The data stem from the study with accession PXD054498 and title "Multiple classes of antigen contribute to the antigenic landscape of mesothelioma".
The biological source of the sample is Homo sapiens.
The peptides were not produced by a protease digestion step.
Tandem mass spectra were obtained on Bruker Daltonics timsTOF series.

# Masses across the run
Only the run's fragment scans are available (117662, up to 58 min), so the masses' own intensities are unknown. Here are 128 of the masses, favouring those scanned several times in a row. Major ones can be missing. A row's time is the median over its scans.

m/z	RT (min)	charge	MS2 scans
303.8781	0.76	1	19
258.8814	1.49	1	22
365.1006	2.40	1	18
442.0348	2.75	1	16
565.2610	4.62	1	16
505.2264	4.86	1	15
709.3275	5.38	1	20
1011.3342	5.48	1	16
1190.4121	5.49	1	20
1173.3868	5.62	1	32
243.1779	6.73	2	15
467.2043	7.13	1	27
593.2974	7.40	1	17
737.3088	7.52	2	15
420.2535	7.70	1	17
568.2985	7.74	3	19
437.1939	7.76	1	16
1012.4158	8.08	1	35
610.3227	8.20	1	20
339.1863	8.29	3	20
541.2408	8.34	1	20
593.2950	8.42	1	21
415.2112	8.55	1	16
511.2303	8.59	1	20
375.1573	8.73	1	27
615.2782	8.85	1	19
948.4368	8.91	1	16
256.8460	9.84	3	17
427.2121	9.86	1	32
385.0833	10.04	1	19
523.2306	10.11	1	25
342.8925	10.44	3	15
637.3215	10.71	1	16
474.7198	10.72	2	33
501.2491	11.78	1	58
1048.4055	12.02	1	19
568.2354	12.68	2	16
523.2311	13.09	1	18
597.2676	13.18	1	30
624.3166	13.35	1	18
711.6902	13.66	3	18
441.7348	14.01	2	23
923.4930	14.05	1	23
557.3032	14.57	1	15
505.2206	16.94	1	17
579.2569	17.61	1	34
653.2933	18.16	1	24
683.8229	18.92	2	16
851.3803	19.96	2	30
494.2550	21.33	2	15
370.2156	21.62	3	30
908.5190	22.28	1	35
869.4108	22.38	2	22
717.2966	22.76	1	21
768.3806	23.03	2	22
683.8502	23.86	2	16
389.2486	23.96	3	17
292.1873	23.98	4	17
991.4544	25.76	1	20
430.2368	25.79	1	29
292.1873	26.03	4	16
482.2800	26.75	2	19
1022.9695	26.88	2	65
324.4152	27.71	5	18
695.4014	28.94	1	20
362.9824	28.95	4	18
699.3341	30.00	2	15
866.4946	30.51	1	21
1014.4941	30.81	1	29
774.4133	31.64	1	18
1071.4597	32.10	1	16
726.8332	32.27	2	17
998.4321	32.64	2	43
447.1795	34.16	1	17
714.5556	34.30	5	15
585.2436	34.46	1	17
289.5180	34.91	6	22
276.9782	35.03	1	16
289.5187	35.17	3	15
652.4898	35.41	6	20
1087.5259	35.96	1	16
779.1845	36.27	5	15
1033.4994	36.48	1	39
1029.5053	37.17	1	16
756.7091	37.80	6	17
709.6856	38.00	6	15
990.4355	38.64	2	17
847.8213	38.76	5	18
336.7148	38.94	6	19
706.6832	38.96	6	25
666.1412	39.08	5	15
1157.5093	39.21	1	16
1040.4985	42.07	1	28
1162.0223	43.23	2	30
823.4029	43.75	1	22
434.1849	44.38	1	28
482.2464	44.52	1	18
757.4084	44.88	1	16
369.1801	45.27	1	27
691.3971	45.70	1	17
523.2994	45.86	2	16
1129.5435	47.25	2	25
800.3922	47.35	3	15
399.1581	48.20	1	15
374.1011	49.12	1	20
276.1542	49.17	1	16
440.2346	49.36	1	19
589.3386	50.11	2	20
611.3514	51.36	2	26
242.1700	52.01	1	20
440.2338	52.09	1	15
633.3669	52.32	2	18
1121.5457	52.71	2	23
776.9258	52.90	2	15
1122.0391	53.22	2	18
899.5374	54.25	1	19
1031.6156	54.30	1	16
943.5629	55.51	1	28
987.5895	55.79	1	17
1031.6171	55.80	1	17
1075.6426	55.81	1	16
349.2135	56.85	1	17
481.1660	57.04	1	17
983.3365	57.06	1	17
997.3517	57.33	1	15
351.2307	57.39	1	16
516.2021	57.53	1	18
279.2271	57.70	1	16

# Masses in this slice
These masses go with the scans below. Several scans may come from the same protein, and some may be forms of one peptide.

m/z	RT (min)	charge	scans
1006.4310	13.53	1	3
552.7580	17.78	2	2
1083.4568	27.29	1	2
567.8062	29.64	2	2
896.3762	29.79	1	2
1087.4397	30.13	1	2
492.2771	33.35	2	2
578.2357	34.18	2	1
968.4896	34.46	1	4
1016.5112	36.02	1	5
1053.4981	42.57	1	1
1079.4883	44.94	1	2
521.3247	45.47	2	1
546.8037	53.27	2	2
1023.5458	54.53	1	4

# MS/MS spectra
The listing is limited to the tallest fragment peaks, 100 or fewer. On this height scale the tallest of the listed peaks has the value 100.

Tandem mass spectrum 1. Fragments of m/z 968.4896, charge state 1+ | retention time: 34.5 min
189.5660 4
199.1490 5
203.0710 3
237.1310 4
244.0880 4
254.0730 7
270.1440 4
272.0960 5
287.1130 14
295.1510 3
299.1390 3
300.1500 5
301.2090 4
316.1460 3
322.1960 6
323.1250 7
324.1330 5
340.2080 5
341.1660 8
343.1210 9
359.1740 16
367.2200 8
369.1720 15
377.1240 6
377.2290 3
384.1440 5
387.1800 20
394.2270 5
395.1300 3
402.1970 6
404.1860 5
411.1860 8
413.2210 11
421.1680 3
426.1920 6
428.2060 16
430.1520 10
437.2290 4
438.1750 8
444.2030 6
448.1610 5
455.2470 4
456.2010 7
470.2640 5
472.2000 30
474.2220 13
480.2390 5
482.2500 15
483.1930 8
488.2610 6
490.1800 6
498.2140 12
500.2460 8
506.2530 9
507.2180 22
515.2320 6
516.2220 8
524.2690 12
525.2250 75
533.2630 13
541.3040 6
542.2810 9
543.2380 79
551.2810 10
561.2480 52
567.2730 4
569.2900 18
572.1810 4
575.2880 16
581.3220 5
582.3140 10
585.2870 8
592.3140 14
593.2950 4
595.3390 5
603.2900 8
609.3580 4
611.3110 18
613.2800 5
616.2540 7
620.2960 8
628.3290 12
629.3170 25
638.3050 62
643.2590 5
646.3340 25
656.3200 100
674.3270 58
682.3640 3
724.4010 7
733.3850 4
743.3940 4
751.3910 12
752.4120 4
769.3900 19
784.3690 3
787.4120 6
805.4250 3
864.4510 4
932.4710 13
Explained peaks:
y5 582.3140
y7 784.3690
b3 300.1500
b4 387.1800
b5 474.2220
b6 561.2480
b7 674.3270
b8 787.4120
b4-H2O 369.1720
b5-H2O 456.2010
b6-H2O 543.2380
b7-H2O 656.3200
b8-H2O 769.3900
a7 646.3340
internal LDS 316.1460
internal DSSS 377.1240
Matches:
* ALDSSSILY (prob. 0.99)

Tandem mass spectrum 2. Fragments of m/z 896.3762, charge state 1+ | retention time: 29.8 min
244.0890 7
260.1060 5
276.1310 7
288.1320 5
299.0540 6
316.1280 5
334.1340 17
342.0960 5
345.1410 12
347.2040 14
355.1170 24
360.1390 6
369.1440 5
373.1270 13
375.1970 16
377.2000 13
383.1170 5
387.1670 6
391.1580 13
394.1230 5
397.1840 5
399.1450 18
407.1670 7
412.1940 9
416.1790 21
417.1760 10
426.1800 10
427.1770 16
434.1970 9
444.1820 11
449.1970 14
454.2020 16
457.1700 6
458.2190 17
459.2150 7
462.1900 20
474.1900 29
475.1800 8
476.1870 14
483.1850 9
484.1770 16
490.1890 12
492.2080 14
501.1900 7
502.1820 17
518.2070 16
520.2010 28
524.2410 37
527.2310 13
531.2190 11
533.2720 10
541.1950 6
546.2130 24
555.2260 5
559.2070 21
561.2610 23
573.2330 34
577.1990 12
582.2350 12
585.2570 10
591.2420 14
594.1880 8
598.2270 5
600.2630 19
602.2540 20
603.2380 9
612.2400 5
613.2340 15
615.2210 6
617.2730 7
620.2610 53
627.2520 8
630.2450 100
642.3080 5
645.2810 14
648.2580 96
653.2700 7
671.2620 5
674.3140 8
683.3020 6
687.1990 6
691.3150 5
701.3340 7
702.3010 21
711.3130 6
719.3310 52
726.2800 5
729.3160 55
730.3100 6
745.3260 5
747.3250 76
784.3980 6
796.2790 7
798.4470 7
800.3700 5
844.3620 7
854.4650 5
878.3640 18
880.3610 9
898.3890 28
Explained peaks:
y4 377.2000
y5 524.2410
y6 653.2700
b3 244.0890
b4 373.1270
b5 520.2010
b6 577.1990
b7 648.2580
b8 747.3250
b4-H2O 355.1170
b5-H2O 502.1820
b6-H2O 559.2070
b7-H2O 630.2450
b8-H2O 729.3160
a4 345.1410
a5 492.2080
a7 620.2610
a8 719.3310
p-H2O 878.3640
internal FGA 276.1310
internal GEF-H2O 316.1280
internal GEF 334.1340
internal FGAV 375.1970
internal GEFG 391.1580
b8-H2O isotope 730.3100
Matches:
* GEGEFGAVM (prob. 0.99)

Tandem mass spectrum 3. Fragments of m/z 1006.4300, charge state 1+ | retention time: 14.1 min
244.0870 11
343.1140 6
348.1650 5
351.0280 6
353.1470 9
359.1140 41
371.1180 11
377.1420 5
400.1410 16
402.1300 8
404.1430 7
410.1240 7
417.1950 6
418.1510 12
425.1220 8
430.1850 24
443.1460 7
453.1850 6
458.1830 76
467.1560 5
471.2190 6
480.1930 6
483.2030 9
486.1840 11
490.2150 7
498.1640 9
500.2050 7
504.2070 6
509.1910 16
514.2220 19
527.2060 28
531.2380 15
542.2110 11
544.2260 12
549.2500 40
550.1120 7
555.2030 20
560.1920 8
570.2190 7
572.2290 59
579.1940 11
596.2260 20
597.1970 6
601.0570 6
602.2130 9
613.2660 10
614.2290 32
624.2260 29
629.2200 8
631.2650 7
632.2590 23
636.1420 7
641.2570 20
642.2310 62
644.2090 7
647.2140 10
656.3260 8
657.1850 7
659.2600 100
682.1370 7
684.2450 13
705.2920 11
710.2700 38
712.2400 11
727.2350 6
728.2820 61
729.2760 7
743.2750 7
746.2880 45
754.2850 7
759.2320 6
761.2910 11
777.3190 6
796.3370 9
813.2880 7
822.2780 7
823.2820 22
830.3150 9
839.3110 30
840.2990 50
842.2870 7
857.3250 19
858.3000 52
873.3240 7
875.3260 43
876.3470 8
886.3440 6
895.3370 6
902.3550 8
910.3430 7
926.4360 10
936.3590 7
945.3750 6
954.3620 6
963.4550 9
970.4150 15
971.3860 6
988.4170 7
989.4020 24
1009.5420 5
Explained peaks:
y3 348.1650
y5 549.2500
b2 244.0870
b3 359.1140
b4 458.1830
b5 572.2290
b6 659.2600
b7 746.2880
b8 875.3260
y4-H2O 417.1950
y5-H2O 531.2380
y6-NH3 631.2650
b5-NH3 555.2030
b6-H2O 641.2570
b6-NH3 642.2310
b7-H2O 728.2820
b7-NH3 729.2760
b8-H2O 857.3250
b8-NH3 858.3000
a4 430.1850
a5 544.2260
p-H2O 988.4170
p-NH3 989.4020
internal NSSE 418.1510
Matches:
* NEDVNSSEL (prob. 0.99)

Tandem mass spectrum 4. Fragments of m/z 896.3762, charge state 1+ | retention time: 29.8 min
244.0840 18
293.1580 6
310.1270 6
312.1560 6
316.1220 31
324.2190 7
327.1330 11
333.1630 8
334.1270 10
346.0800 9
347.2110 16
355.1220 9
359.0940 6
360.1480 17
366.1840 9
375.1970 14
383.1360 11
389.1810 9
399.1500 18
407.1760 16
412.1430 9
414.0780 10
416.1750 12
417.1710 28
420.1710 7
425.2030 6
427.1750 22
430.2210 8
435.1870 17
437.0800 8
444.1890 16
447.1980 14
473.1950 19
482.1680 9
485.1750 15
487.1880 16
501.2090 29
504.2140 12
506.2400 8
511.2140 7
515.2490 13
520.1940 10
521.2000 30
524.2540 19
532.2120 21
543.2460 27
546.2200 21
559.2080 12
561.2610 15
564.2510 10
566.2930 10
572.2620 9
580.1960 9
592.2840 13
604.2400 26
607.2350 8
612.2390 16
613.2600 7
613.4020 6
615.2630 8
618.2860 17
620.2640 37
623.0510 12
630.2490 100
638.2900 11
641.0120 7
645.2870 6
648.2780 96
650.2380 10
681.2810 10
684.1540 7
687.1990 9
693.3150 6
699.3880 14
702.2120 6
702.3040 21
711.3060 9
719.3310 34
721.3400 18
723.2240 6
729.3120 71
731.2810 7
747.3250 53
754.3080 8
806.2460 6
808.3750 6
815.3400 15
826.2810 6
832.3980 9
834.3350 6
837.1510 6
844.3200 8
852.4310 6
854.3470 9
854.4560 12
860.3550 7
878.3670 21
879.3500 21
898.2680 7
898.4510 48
The same precursor as scan 2 and at about the same time. Shared peaks include scan 2's b3, b5, b8 and y5.
Explained peaks:
y5 524.2540
b3 244.0840
b5 520.1940
b7 648.2780
b8 747.3250
b4-H2O 355.1220
b6-H2O 559.2080
b7-H2O 630.2490
b8-H2O 729.3120
a7 620.2640
a8 719.3310
p-H2O 878.3670
p-NH3 879.3500
internal FGAV 375.1970
Matches:
* GEGEFGAVM (prob. 0.99)

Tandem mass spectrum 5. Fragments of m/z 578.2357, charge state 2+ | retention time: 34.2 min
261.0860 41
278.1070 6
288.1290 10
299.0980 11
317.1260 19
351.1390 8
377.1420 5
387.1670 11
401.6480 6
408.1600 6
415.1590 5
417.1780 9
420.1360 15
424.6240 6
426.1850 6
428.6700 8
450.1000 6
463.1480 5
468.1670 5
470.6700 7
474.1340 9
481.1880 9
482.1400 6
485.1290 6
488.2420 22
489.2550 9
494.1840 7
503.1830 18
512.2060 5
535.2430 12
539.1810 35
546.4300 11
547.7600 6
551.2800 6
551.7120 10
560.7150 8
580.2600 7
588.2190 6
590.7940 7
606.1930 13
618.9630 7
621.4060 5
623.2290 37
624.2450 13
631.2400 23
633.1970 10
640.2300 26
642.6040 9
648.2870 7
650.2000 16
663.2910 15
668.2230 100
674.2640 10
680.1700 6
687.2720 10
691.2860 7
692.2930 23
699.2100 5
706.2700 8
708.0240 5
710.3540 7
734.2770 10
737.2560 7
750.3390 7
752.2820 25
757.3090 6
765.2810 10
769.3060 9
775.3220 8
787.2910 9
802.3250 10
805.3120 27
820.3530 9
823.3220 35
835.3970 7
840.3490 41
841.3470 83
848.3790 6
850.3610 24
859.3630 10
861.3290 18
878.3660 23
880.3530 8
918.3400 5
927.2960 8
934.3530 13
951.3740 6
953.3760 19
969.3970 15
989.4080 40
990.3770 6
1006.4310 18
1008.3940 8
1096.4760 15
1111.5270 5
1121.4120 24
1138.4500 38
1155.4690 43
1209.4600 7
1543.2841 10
Explained peaks: no assignments
Matches: unidentified

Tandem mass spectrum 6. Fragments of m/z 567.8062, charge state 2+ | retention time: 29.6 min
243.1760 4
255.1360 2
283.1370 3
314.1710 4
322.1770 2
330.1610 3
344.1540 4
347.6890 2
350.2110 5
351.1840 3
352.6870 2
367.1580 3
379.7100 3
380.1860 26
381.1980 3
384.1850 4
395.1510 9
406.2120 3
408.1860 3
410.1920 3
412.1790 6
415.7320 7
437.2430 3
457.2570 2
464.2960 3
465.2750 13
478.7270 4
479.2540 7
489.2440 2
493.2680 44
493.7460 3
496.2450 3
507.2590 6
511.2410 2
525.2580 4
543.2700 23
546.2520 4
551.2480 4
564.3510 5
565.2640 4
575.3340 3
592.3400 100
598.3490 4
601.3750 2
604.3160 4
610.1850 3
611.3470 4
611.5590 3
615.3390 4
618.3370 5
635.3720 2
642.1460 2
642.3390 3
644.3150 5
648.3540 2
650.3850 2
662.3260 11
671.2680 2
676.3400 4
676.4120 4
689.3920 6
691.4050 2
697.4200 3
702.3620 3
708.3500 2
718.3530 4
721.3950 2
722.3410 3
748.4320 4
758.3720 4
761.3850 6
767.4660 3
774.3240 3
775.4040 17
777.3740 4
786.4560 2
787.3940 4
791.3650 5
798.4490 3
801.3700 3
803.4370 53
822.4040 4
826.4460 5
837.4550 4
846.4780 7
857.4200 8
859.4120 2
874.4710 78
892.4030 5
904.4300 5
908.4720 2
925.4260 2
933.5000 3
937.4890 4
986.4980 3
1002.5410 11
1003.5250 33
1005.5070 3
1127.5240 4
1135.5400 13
Explained peaks:
y5 543.2700
y6 642.3390
b3 380.1860
b4 493.2680
b5 592.3400
b6 689.3920
b7 803.4370
b8 874.4710
b9 1003.5250
y3-H2O 314.1710
y5-H2O 525.2580
b9-NH3 986.4980
b9-NH3++ 493.7460
a4 465.2750
a5 564.3510
a8 846.4780
internal PNA 283.1370
internal HIV 350.2110
internal PNAE 412.1790
internal EHIV 479.2540
Matches:
* LEHIVPNAEL (prob. 0.99)

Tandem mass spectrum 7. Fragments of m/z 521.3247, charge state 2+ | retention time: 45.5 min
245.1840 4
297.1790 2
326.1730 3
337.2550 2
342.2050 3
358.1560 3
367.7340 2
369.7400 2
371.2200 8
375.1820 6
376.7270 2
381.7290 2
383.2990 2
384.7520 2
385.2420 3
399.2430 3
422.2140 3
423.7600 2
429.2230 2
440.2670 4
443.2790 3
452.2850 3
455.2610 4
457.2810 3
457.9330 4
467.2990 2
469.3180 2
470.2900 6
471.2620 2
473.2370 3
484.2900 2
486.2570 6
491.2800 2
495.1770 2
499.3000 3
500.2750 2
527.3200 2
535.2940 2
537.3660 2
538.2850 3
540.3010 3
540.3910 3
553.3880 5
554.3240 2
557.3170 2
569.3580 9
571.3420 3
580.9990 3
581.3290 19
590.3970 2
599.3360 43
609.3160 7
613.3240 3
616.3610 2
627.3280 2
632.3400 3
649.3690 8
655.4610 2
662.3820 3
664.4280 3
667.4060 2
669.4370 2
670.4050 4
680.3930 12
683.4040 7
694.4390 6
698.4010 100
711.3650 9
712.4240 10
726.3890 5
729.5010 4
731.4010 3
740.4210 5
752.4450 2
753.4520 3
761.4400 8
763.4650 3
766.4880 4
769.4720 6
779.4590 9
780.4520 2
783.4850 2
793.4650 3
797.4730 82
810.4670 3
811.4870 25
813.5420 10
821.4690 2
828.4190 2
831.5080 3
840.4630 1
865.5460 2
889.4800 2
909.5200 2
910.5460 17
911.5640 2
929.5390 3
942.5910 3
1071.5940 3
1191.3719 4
Explained peaks:
y2 245.1840
y7 813.5420
y8 942.5910
b3 358.1560
b4 486.2570
b5 599.3360
b6 698.4010
b7 797.4730
b7++ 399.2430
b8 910.5460
b5-H2O 581.3290
b6-H2O 680.3930
b7-H2O 779.4590
b7-NH3 780.4520
a5 571.3420
a6 670.4050
a7 769.4720
internal EKLV 470.2900
internal EEKL 500.2750
b8 isotope 911.5640
Matches:
* VEEKLVVLL (prob. 0.98)

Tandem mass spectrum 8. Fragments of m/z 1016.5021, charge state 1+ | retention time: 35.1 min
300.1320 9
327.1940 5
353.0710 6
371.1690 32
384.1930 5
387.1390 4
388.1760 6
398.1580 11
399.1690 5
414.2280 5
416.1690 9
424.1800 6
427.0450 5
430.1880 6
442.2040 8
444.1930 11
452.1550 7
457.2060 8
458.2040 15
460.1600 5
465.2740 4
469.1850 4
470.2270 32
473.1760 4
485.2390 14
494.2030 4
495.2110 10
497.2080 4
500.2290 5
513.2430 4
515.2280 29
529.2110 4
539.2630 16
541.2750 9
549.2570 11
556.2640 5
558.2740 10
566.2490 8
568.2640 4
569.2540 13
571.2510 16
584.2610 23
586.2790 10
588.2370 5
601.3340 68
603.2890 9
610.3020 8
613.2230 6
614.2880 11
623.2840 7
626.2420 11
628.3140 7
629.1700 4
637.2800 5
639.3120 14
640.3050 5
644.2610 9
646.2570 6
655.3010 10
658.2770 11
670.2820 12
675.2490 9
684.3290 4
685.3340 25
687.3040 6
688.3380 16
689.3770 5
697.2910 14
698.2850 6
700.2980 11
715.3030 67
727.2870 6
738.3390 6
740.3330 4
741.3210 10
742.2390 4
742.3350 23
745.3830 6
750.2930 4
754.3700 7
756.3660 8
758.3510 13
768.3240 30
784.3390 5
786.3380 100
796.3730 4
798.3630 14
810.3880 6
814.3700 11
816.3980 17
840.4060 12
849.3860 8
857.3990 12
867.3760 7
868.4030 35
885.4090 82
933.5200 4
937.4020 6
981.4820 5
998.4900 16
Explained peaks:
y6 601.3340
y8 745.3830
b5 416.1690
b7 584.2610
b8 715.3030
b9 786.3380
b10 885.4090
b5-H2O 398.1580
b6-H2O 495.2110
b7-H2O 566.2490
b8-H2O 697.2910
b9-H2O 768.3240
a5 388.1760
a7 556.2640
a8 687.3040
a9 758.3510
a10 857.3990
p-H2O 998.4900
internal PAM 300.1320
internal PAMA 371.1690
b8-H2O isotope 698.2850
Matches:
* AEAGSPAMAVL (prob. 0.99)

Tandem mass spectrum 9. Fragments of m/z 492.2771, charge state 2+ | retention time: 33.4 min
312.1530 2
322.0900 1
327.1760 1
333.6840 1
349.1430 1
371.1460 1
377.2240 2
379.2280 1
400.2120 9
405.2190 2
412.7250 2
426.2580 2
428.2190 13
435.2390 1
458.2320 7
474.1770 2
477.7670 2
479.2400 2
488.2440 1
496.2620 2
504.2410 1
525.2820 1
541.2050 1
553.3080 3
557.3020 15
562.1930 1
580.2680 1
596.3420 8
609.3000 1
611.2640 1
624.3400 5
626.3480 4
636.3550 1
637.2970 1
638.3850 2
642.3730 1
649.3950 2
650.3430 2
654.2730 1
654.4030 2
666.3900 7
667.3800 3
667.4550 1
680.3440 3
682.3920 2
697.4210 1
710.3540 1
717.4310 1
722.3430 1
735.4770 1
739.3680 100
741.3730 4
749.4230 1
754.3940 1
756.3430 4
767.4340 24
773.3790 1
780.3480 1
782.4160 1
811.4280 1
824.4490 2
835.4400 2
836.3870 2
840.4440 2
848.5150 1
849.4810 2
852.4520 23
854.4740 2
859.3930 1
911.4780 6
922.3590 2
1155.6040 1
Explained peaks:
b4 428.2190
b5 525.2820
b6 624.3400
b7 739.3680
b8 852.4520
b7-NH3 722.3430
b8-NH3 835.4400
a6 596.3420
a8 824.4490
internal PVD 312.1530
Matches:
* REAAPVDLL (prob. 0.99)

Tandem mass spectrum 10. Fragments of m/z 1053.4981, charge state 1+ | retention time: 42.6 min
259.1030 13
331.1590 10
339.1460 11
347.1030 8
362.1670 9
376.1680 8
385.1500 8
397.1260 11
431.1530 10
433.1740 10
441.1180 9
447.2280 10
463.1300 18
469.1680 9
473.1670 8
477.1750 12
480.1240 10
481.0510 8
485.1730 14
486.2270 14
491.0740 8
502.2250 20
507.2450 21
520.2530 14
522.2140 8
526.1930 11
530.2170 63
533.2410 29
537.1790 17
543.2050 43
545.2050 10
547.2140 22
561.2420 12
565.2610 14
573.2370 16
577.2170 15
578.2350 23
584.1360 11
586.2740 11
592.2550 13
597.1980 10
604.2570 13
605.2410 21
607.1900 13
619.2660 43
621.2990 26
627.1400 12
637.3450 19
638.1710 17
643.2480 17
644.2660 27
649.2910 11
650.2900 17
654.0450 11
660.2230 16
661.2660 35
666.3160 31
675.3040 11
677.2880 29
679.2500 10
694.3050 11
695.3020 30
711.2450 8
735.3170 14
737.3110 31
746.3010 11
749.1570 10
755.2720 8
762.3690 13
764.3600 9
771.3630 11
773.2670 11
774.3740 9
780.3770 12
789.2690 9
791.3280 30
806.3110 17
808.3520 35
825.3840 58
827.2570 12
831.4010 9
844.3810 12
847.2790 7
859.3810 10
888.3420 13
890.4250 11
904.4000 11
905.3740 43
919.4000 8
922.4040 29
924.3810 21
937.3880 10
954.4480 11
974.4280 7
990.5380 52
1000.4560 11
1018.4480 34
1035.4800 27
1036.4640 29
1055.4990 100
Explained peaks:
y4 507.2450
y5 621.2990
y7 825.3840
y8 954.4480
b6 694.3050
b7 808.3520
b8 922.4040
y5-NH3 604.2570
y6-NH3 661.2660
y8-NH3 937.3880
b5-NH3 530.2170
b6-NH3 677.2880
b7-NH3 791.3280
b8-H2O 904.4000
b8-NH3 905.3740
a6 666.3160
p-H2O 1035.4800
p-NH3 1036.4640
internal GNFN 433.1740
Matches:
* VEFGNFNNL (prob. 0.99)

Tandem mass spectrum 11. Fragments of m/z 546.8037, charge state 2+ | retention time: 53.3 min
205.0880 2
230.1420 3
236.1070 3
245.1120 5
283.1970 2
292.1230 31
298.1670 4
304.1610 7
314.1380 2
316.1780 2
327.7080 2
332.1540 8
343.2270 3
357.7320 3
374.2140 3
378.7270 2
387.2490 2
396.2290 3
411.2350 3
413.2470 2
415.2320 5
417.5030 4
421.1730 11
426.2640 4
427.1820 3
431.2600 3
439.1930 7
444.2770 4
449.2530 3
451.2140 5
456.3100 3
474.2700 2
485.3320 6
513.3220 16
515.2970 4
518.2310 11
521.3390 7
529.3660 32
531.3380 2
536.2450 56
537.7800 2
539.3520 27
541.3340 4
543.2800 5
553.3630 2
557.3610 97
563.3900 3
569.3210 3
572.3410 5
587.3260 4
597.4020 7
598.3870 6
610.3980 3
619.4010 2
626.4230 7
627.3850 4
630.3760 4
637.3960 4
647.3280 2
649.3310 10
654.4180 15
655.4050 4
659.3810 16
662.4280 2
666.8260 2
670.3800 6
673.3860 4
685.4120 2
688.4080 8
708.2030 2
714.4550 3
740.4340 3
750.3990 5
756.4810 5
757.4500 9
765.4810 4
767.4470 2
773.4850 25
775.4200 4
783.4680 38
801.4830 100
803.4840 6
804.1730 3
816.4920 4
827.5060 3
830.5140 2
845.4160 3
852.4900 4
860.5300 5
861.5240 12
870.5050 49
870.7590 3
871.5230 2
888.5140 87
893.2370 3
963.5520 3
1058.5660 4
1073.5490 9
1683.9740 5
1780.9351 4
Explained peaks:
y1 205.0880
y2 292.1230
y3 439.1930
y4 536.2450
y5 649.3310
b2 230.1420
b3 343.2270
b4 444.2770
b5 557.3610
b6 654.4180
b6++ 327.7080
b7 801.4830
b8 888.5140
y3-H2O 421.1730
y4-H2O 518.2310
b4-H2O 426.2640
b5-H2O 539.3520
b6-NH3 637.3960
b7-H2O 783.4680
b8-H2O 870.5050
a5 529.3660
a6 626.4230
a7 773.4850
internal TLT 316.1780
internal PFS 332.1540
b8-H2O isotope 871.5230
Matches:
* KTLTLPFSW (prob. 0.99)

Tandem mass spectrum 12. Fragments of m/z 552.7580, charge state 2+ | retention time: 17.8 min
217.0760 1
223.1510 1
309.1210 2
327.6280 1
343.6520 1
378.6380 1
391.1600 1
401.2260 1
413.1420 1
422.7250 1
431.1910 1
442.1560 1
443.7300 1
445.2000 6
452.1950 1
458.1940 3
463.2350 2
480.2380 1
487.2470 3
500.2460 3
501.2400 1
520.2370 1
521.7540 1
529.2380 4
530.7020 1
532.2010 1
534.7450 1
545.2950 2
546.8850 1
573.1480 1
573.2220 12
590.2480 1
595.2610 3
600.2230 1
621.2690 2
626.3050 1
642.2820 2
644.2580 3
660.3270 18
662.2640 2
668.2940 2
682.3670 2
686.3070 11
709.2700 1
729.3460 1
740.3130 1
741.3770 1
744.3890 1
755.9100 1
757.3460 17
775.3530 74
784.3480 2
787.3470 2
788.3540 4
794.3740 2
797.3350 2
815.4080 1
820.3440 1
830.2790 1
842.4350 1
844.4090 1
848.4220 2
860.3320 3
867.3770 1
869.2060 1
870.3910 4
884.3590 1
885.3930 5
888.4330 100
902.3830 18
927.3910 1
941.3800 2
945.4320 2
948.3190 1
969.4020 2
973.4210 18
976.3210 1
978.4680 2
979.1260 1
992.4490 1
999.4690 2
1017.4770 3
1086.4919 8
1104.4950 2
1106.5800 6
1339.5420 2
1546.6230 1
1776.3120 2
Explained peaks:
y5 545.2950
y6 660.3270
y7 775.3530
y8 888.4330
y9 1017.4770
b2 217.0760
b4 445.2000
b7 787.3470
b8 902.3830
b9 973.4210
y7-H2O 757.3460
y9-H2O 999.4690
y9-H2O++ 500.2460
b8-H2O 884.3590
a9 945.4320
p 1104.4950
internal DDRA 458.1940
Matches:
* SELDDRADAL (prob. 0.99)

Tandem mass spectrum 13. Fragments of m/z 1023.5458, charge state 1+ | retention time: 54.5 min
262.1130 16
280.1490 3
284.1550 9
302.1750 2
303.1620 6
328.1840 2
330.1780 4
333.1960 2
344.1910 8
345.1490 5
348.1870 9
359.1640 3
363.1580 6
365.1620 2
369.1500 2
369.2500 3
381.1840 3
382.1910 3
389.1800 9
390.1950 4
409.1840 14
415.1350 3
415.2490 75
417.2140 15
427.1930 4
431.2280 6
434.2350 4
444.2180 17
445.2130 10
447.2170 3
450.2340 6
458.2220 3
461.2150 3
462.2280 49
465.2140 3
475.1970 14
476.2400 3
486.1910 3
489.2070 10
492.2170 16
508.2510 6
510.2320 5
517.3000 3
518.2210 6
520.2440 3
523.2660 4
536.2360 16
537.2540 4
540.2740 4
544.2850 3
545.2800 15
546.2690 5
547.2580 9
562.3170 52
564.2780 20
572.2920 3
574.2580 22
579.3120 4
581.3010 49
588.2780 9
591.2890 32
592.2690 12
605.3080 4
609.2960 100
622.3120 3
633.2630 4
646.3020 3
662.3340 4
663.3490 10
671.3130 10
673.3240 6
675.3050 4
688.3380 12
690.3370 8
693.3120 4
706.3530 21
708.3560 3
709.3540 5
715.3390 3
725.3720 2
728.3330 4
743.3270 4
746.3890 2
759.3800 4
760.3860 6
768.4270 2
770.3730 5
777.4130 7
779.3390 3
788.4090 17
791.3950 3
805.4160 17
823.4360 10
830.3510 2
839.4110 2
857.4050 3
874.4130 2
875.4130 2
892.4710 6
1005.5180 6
Explained peaks:
y4 415.2490
y5 562.3170
y7 823.4360
b3 348.1870
b4 462.2280
b5 609.2960
b6 706.3530
b7 805.4160
b4-H2O 444.2180
b5-H2O 591.2890
b5-NH3 592.2690
b6-H2O 688.3380
b8-NH3 875.4130
a4 434.2350
a5 581.3010
a7 777.4130
p-H2O 1005.5180
internal FN 262.1130
internal PVS 284.1550
internal FPV 344.1910
internal NFP 359.1640
internal FNF 409.1840
internal FPVS 431.2280
internal VFNF 508.2510
Matches:
* TVFNFPVSI (prob. 0.99)

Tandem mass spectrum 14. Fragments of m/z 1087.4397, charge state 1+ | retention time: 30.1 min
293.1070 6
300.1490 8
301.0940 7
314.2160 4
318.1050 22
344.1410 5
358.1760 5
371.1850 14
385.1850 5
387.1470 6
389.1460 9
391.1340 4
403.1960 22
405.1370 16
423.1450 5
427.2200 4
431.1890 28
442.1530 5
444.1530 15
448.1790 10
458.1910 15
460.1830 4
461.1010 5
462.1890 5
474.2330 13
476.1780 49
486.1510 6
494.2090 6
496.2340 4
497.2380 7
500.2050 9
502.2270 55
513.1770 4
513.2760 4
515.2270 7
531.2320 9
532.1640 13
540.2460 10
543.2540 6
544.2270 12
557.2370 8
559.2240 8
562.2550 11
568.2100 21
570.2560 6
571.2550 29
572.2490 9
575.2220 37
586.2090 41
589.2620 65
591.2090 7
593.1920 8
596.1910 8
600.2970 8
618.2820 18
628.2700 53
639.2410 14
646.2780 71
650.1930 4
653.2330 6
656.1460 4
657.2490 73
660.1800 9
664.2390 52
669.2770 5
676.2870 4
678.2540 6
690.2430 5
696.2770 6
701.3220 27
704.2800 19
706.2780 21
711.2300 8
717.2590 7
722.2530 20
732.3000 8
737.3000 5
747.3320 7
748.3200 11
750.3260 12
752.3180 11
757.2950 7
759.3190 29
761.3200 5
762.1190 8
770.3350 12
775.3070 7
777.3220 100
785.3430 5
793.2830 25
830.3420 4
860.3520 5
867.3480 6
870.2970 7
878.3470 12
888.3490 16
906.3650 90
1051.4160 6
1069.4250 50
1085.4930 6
Explained peaks:
y3 442.1530
y5 586.2090
y6 657.2490
y7 770.3350
b3 318.1050
b4 431.1890
b5 502.2270
b6 589.2620
b7 646.2780
b8 777.3220
b9 906.3650
y2-H2O 293.1070
y5-H2O 568.2100
y6-H2O 639.2410
y7-H2O 752.3180
y8-H2O 867.3480
b6-H2O 571.2550
b7-H2O 628.2700
b8-H2O 759.3190
b9-H2O 888.3490
a4 403.1960
a5 474.2330
a7 618.2820
p-H2O 1069.4250
internal ADI 300.1490
internal ADIA 371.1850
internal SGME 405.1370
b6-H2O isotope 572.2490
Matches:
* MADIASGMEY (prob. 0.99)

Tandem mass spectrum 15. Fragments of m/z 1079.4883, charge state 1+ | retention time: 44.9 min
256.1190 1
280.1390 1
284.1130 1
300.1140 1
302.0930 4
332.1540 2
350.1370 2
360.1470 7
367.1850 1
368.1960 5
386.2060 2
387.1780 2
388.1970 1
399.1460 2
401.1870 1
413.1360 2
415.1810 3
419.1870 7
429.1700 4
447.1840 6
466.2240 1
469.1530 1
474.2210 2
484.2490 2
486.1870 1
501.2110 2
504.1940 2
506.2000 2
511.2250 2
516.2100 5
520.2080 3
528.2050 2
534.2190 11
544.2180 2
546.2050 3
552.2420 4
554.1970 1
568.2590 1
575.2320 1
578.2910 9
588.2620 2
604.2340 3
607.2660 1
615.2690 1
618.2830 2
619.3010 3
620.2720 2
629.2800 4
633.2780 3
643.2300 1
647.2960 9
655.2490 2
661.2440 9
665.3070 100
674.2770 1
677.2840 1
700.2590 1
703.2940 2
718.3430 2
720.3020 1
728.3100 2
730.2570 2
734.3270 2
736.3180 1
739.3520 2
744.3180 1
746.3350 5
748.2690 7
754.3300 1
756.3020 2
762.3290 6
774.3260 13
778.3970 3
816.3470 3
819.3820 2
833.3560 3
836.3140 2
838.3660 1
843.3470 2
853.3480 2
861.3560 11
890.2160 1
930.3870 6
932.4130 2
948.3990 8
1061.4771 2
Explained peaks:
y5 568.2590
y6 665.3070
y7 778.3970
b3 302.0930
b4 415.1810
b7 774.3260
b8 861.3560
b9 948.3990
y6-H2O 647.2960
b7-H2O 756.3020
b8-H2O 843.3470
b9-H2O 930.3870
a7 746.3350
a8 833.3560
p-H2O 1061.4771
internal DFS 350.1370
internal PDFS 447.1840
internal PDFSS 534.2190
Matches:
* GEDIPDFSSL (prob. 0.99)

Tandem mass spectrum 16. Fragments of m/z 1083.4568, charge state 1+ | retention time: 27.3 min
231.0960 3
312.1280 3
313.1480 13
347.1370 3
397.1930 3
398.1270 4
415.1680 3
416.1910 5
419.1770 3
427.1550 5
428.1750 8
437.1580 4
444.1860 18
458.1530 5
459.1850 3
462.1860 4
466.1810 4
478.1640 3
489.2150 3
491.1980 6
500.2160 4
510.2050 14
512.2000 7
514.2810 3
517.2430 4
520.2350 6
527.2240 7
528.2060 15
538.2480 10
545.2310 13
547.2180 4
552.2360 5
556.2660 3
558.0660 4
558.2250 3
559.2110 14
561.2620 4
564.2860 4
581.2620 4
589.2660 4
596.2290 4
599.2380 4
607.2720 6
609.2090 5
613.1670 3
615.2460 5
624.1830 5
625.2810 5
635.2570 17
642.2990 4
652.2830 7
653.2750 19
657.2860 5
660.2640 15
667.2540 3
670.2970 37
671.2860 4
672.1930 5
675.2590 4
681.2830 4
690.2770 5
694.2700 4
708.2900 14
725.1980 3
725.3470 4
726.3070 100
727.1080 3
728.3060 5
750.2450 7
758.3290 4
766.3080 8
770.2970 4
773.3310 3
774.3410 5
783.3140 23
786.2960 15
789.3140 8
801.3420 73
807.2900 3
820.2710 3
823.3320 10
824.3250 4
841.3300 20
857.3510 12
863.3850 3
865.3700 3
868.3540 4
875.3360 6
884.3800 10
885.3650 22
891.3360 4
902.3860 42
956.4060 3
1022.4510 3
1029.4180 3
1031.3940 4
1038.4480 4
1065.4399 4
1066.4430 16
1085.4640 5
Explained peaks:
y4 528.2060
y6 726.3070
y7 841.3300
b5 556.2660
b6 670.2970
b7 801.3420
b8 902.3860
y4-H2O 510.2050
y6-H2O 708.2900
y7-H2O 823.3320
y7-NH3 824.3250
b5-H2O 538.2480
b6-H2O 652.2830
b6-NH3 653.2750
b7-H2O 783.3140
b8-H2O 884.3800
b8-NH3 885.3650
a6 642.2990
p-H2O 1065.4399
p-NH3 1066.4430
internal PTN 313.1480
internal TNM 347.1370
internal DPTN 428.1750
internal PTNM 444.1860
internal PTNMT 545.2310
Matches:
* ELDPTNMTY (prob. 0.99)

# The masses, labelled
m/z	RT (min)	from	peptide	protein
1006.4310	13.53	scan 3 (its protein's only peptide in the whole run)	NEDVNSSEL	TTC1 (rests on one peptide)
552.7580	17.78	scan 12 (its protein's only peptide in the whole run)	SELDDRADAL	VAMP1 (or a close relative) (rests on one peptide)
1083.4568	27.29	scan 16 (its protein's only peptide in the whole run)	ELDPTNMTY	STIP1 (rests on one peptide)
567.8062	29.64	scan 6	LEHIVPNAEL	DUSP1
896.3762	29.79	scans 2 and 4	GEGEFGAVM	AXL
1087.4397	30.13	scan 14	MADIASGMEY	AXL
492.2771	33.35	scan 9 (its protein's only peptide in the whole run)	REAAPVDLL	ITPRIPL2 (rests on one peptide)
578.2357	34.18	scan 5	unlabelled	-
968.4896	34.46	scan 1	ALDSSSILY	TBC1D15
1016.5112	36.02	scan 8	AEAGSPAMAVL	DUSP1
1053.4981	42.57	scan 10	VEFGNFNNL	ZNF770
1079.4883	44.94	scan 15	GEDIPDFSSL	NDEL1
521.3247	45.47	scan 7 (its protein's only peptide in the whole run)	VEEKLVVLL	FHIP1A (rests on one peptide)
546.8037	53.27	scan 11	KTLTLPFSW	ZNF770
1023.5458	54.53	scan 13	TVFNFPVSI	DUSP1

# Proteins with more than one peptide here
- Scans 2, 4 and 14: 2 peptides of Tyrosine-protein kinase receptor UFO (AXL, P30530). These scans cover residues 543-551 and 653-662 of its 894 residues.
- Scans 6, 8 and 13: 3 peptides of Dual specificity protein phosphatase 1 (DUSP1, P28562). These scans cover residues 62-71, 319-329 and 337-345 of its 367 residues.
- Scans 10 and 11: 2 peptides of Zinc finger protein 770 (ZNF770, Q6IQ21). These scans cover residues 404-412 and 537-545 of its 691 residues.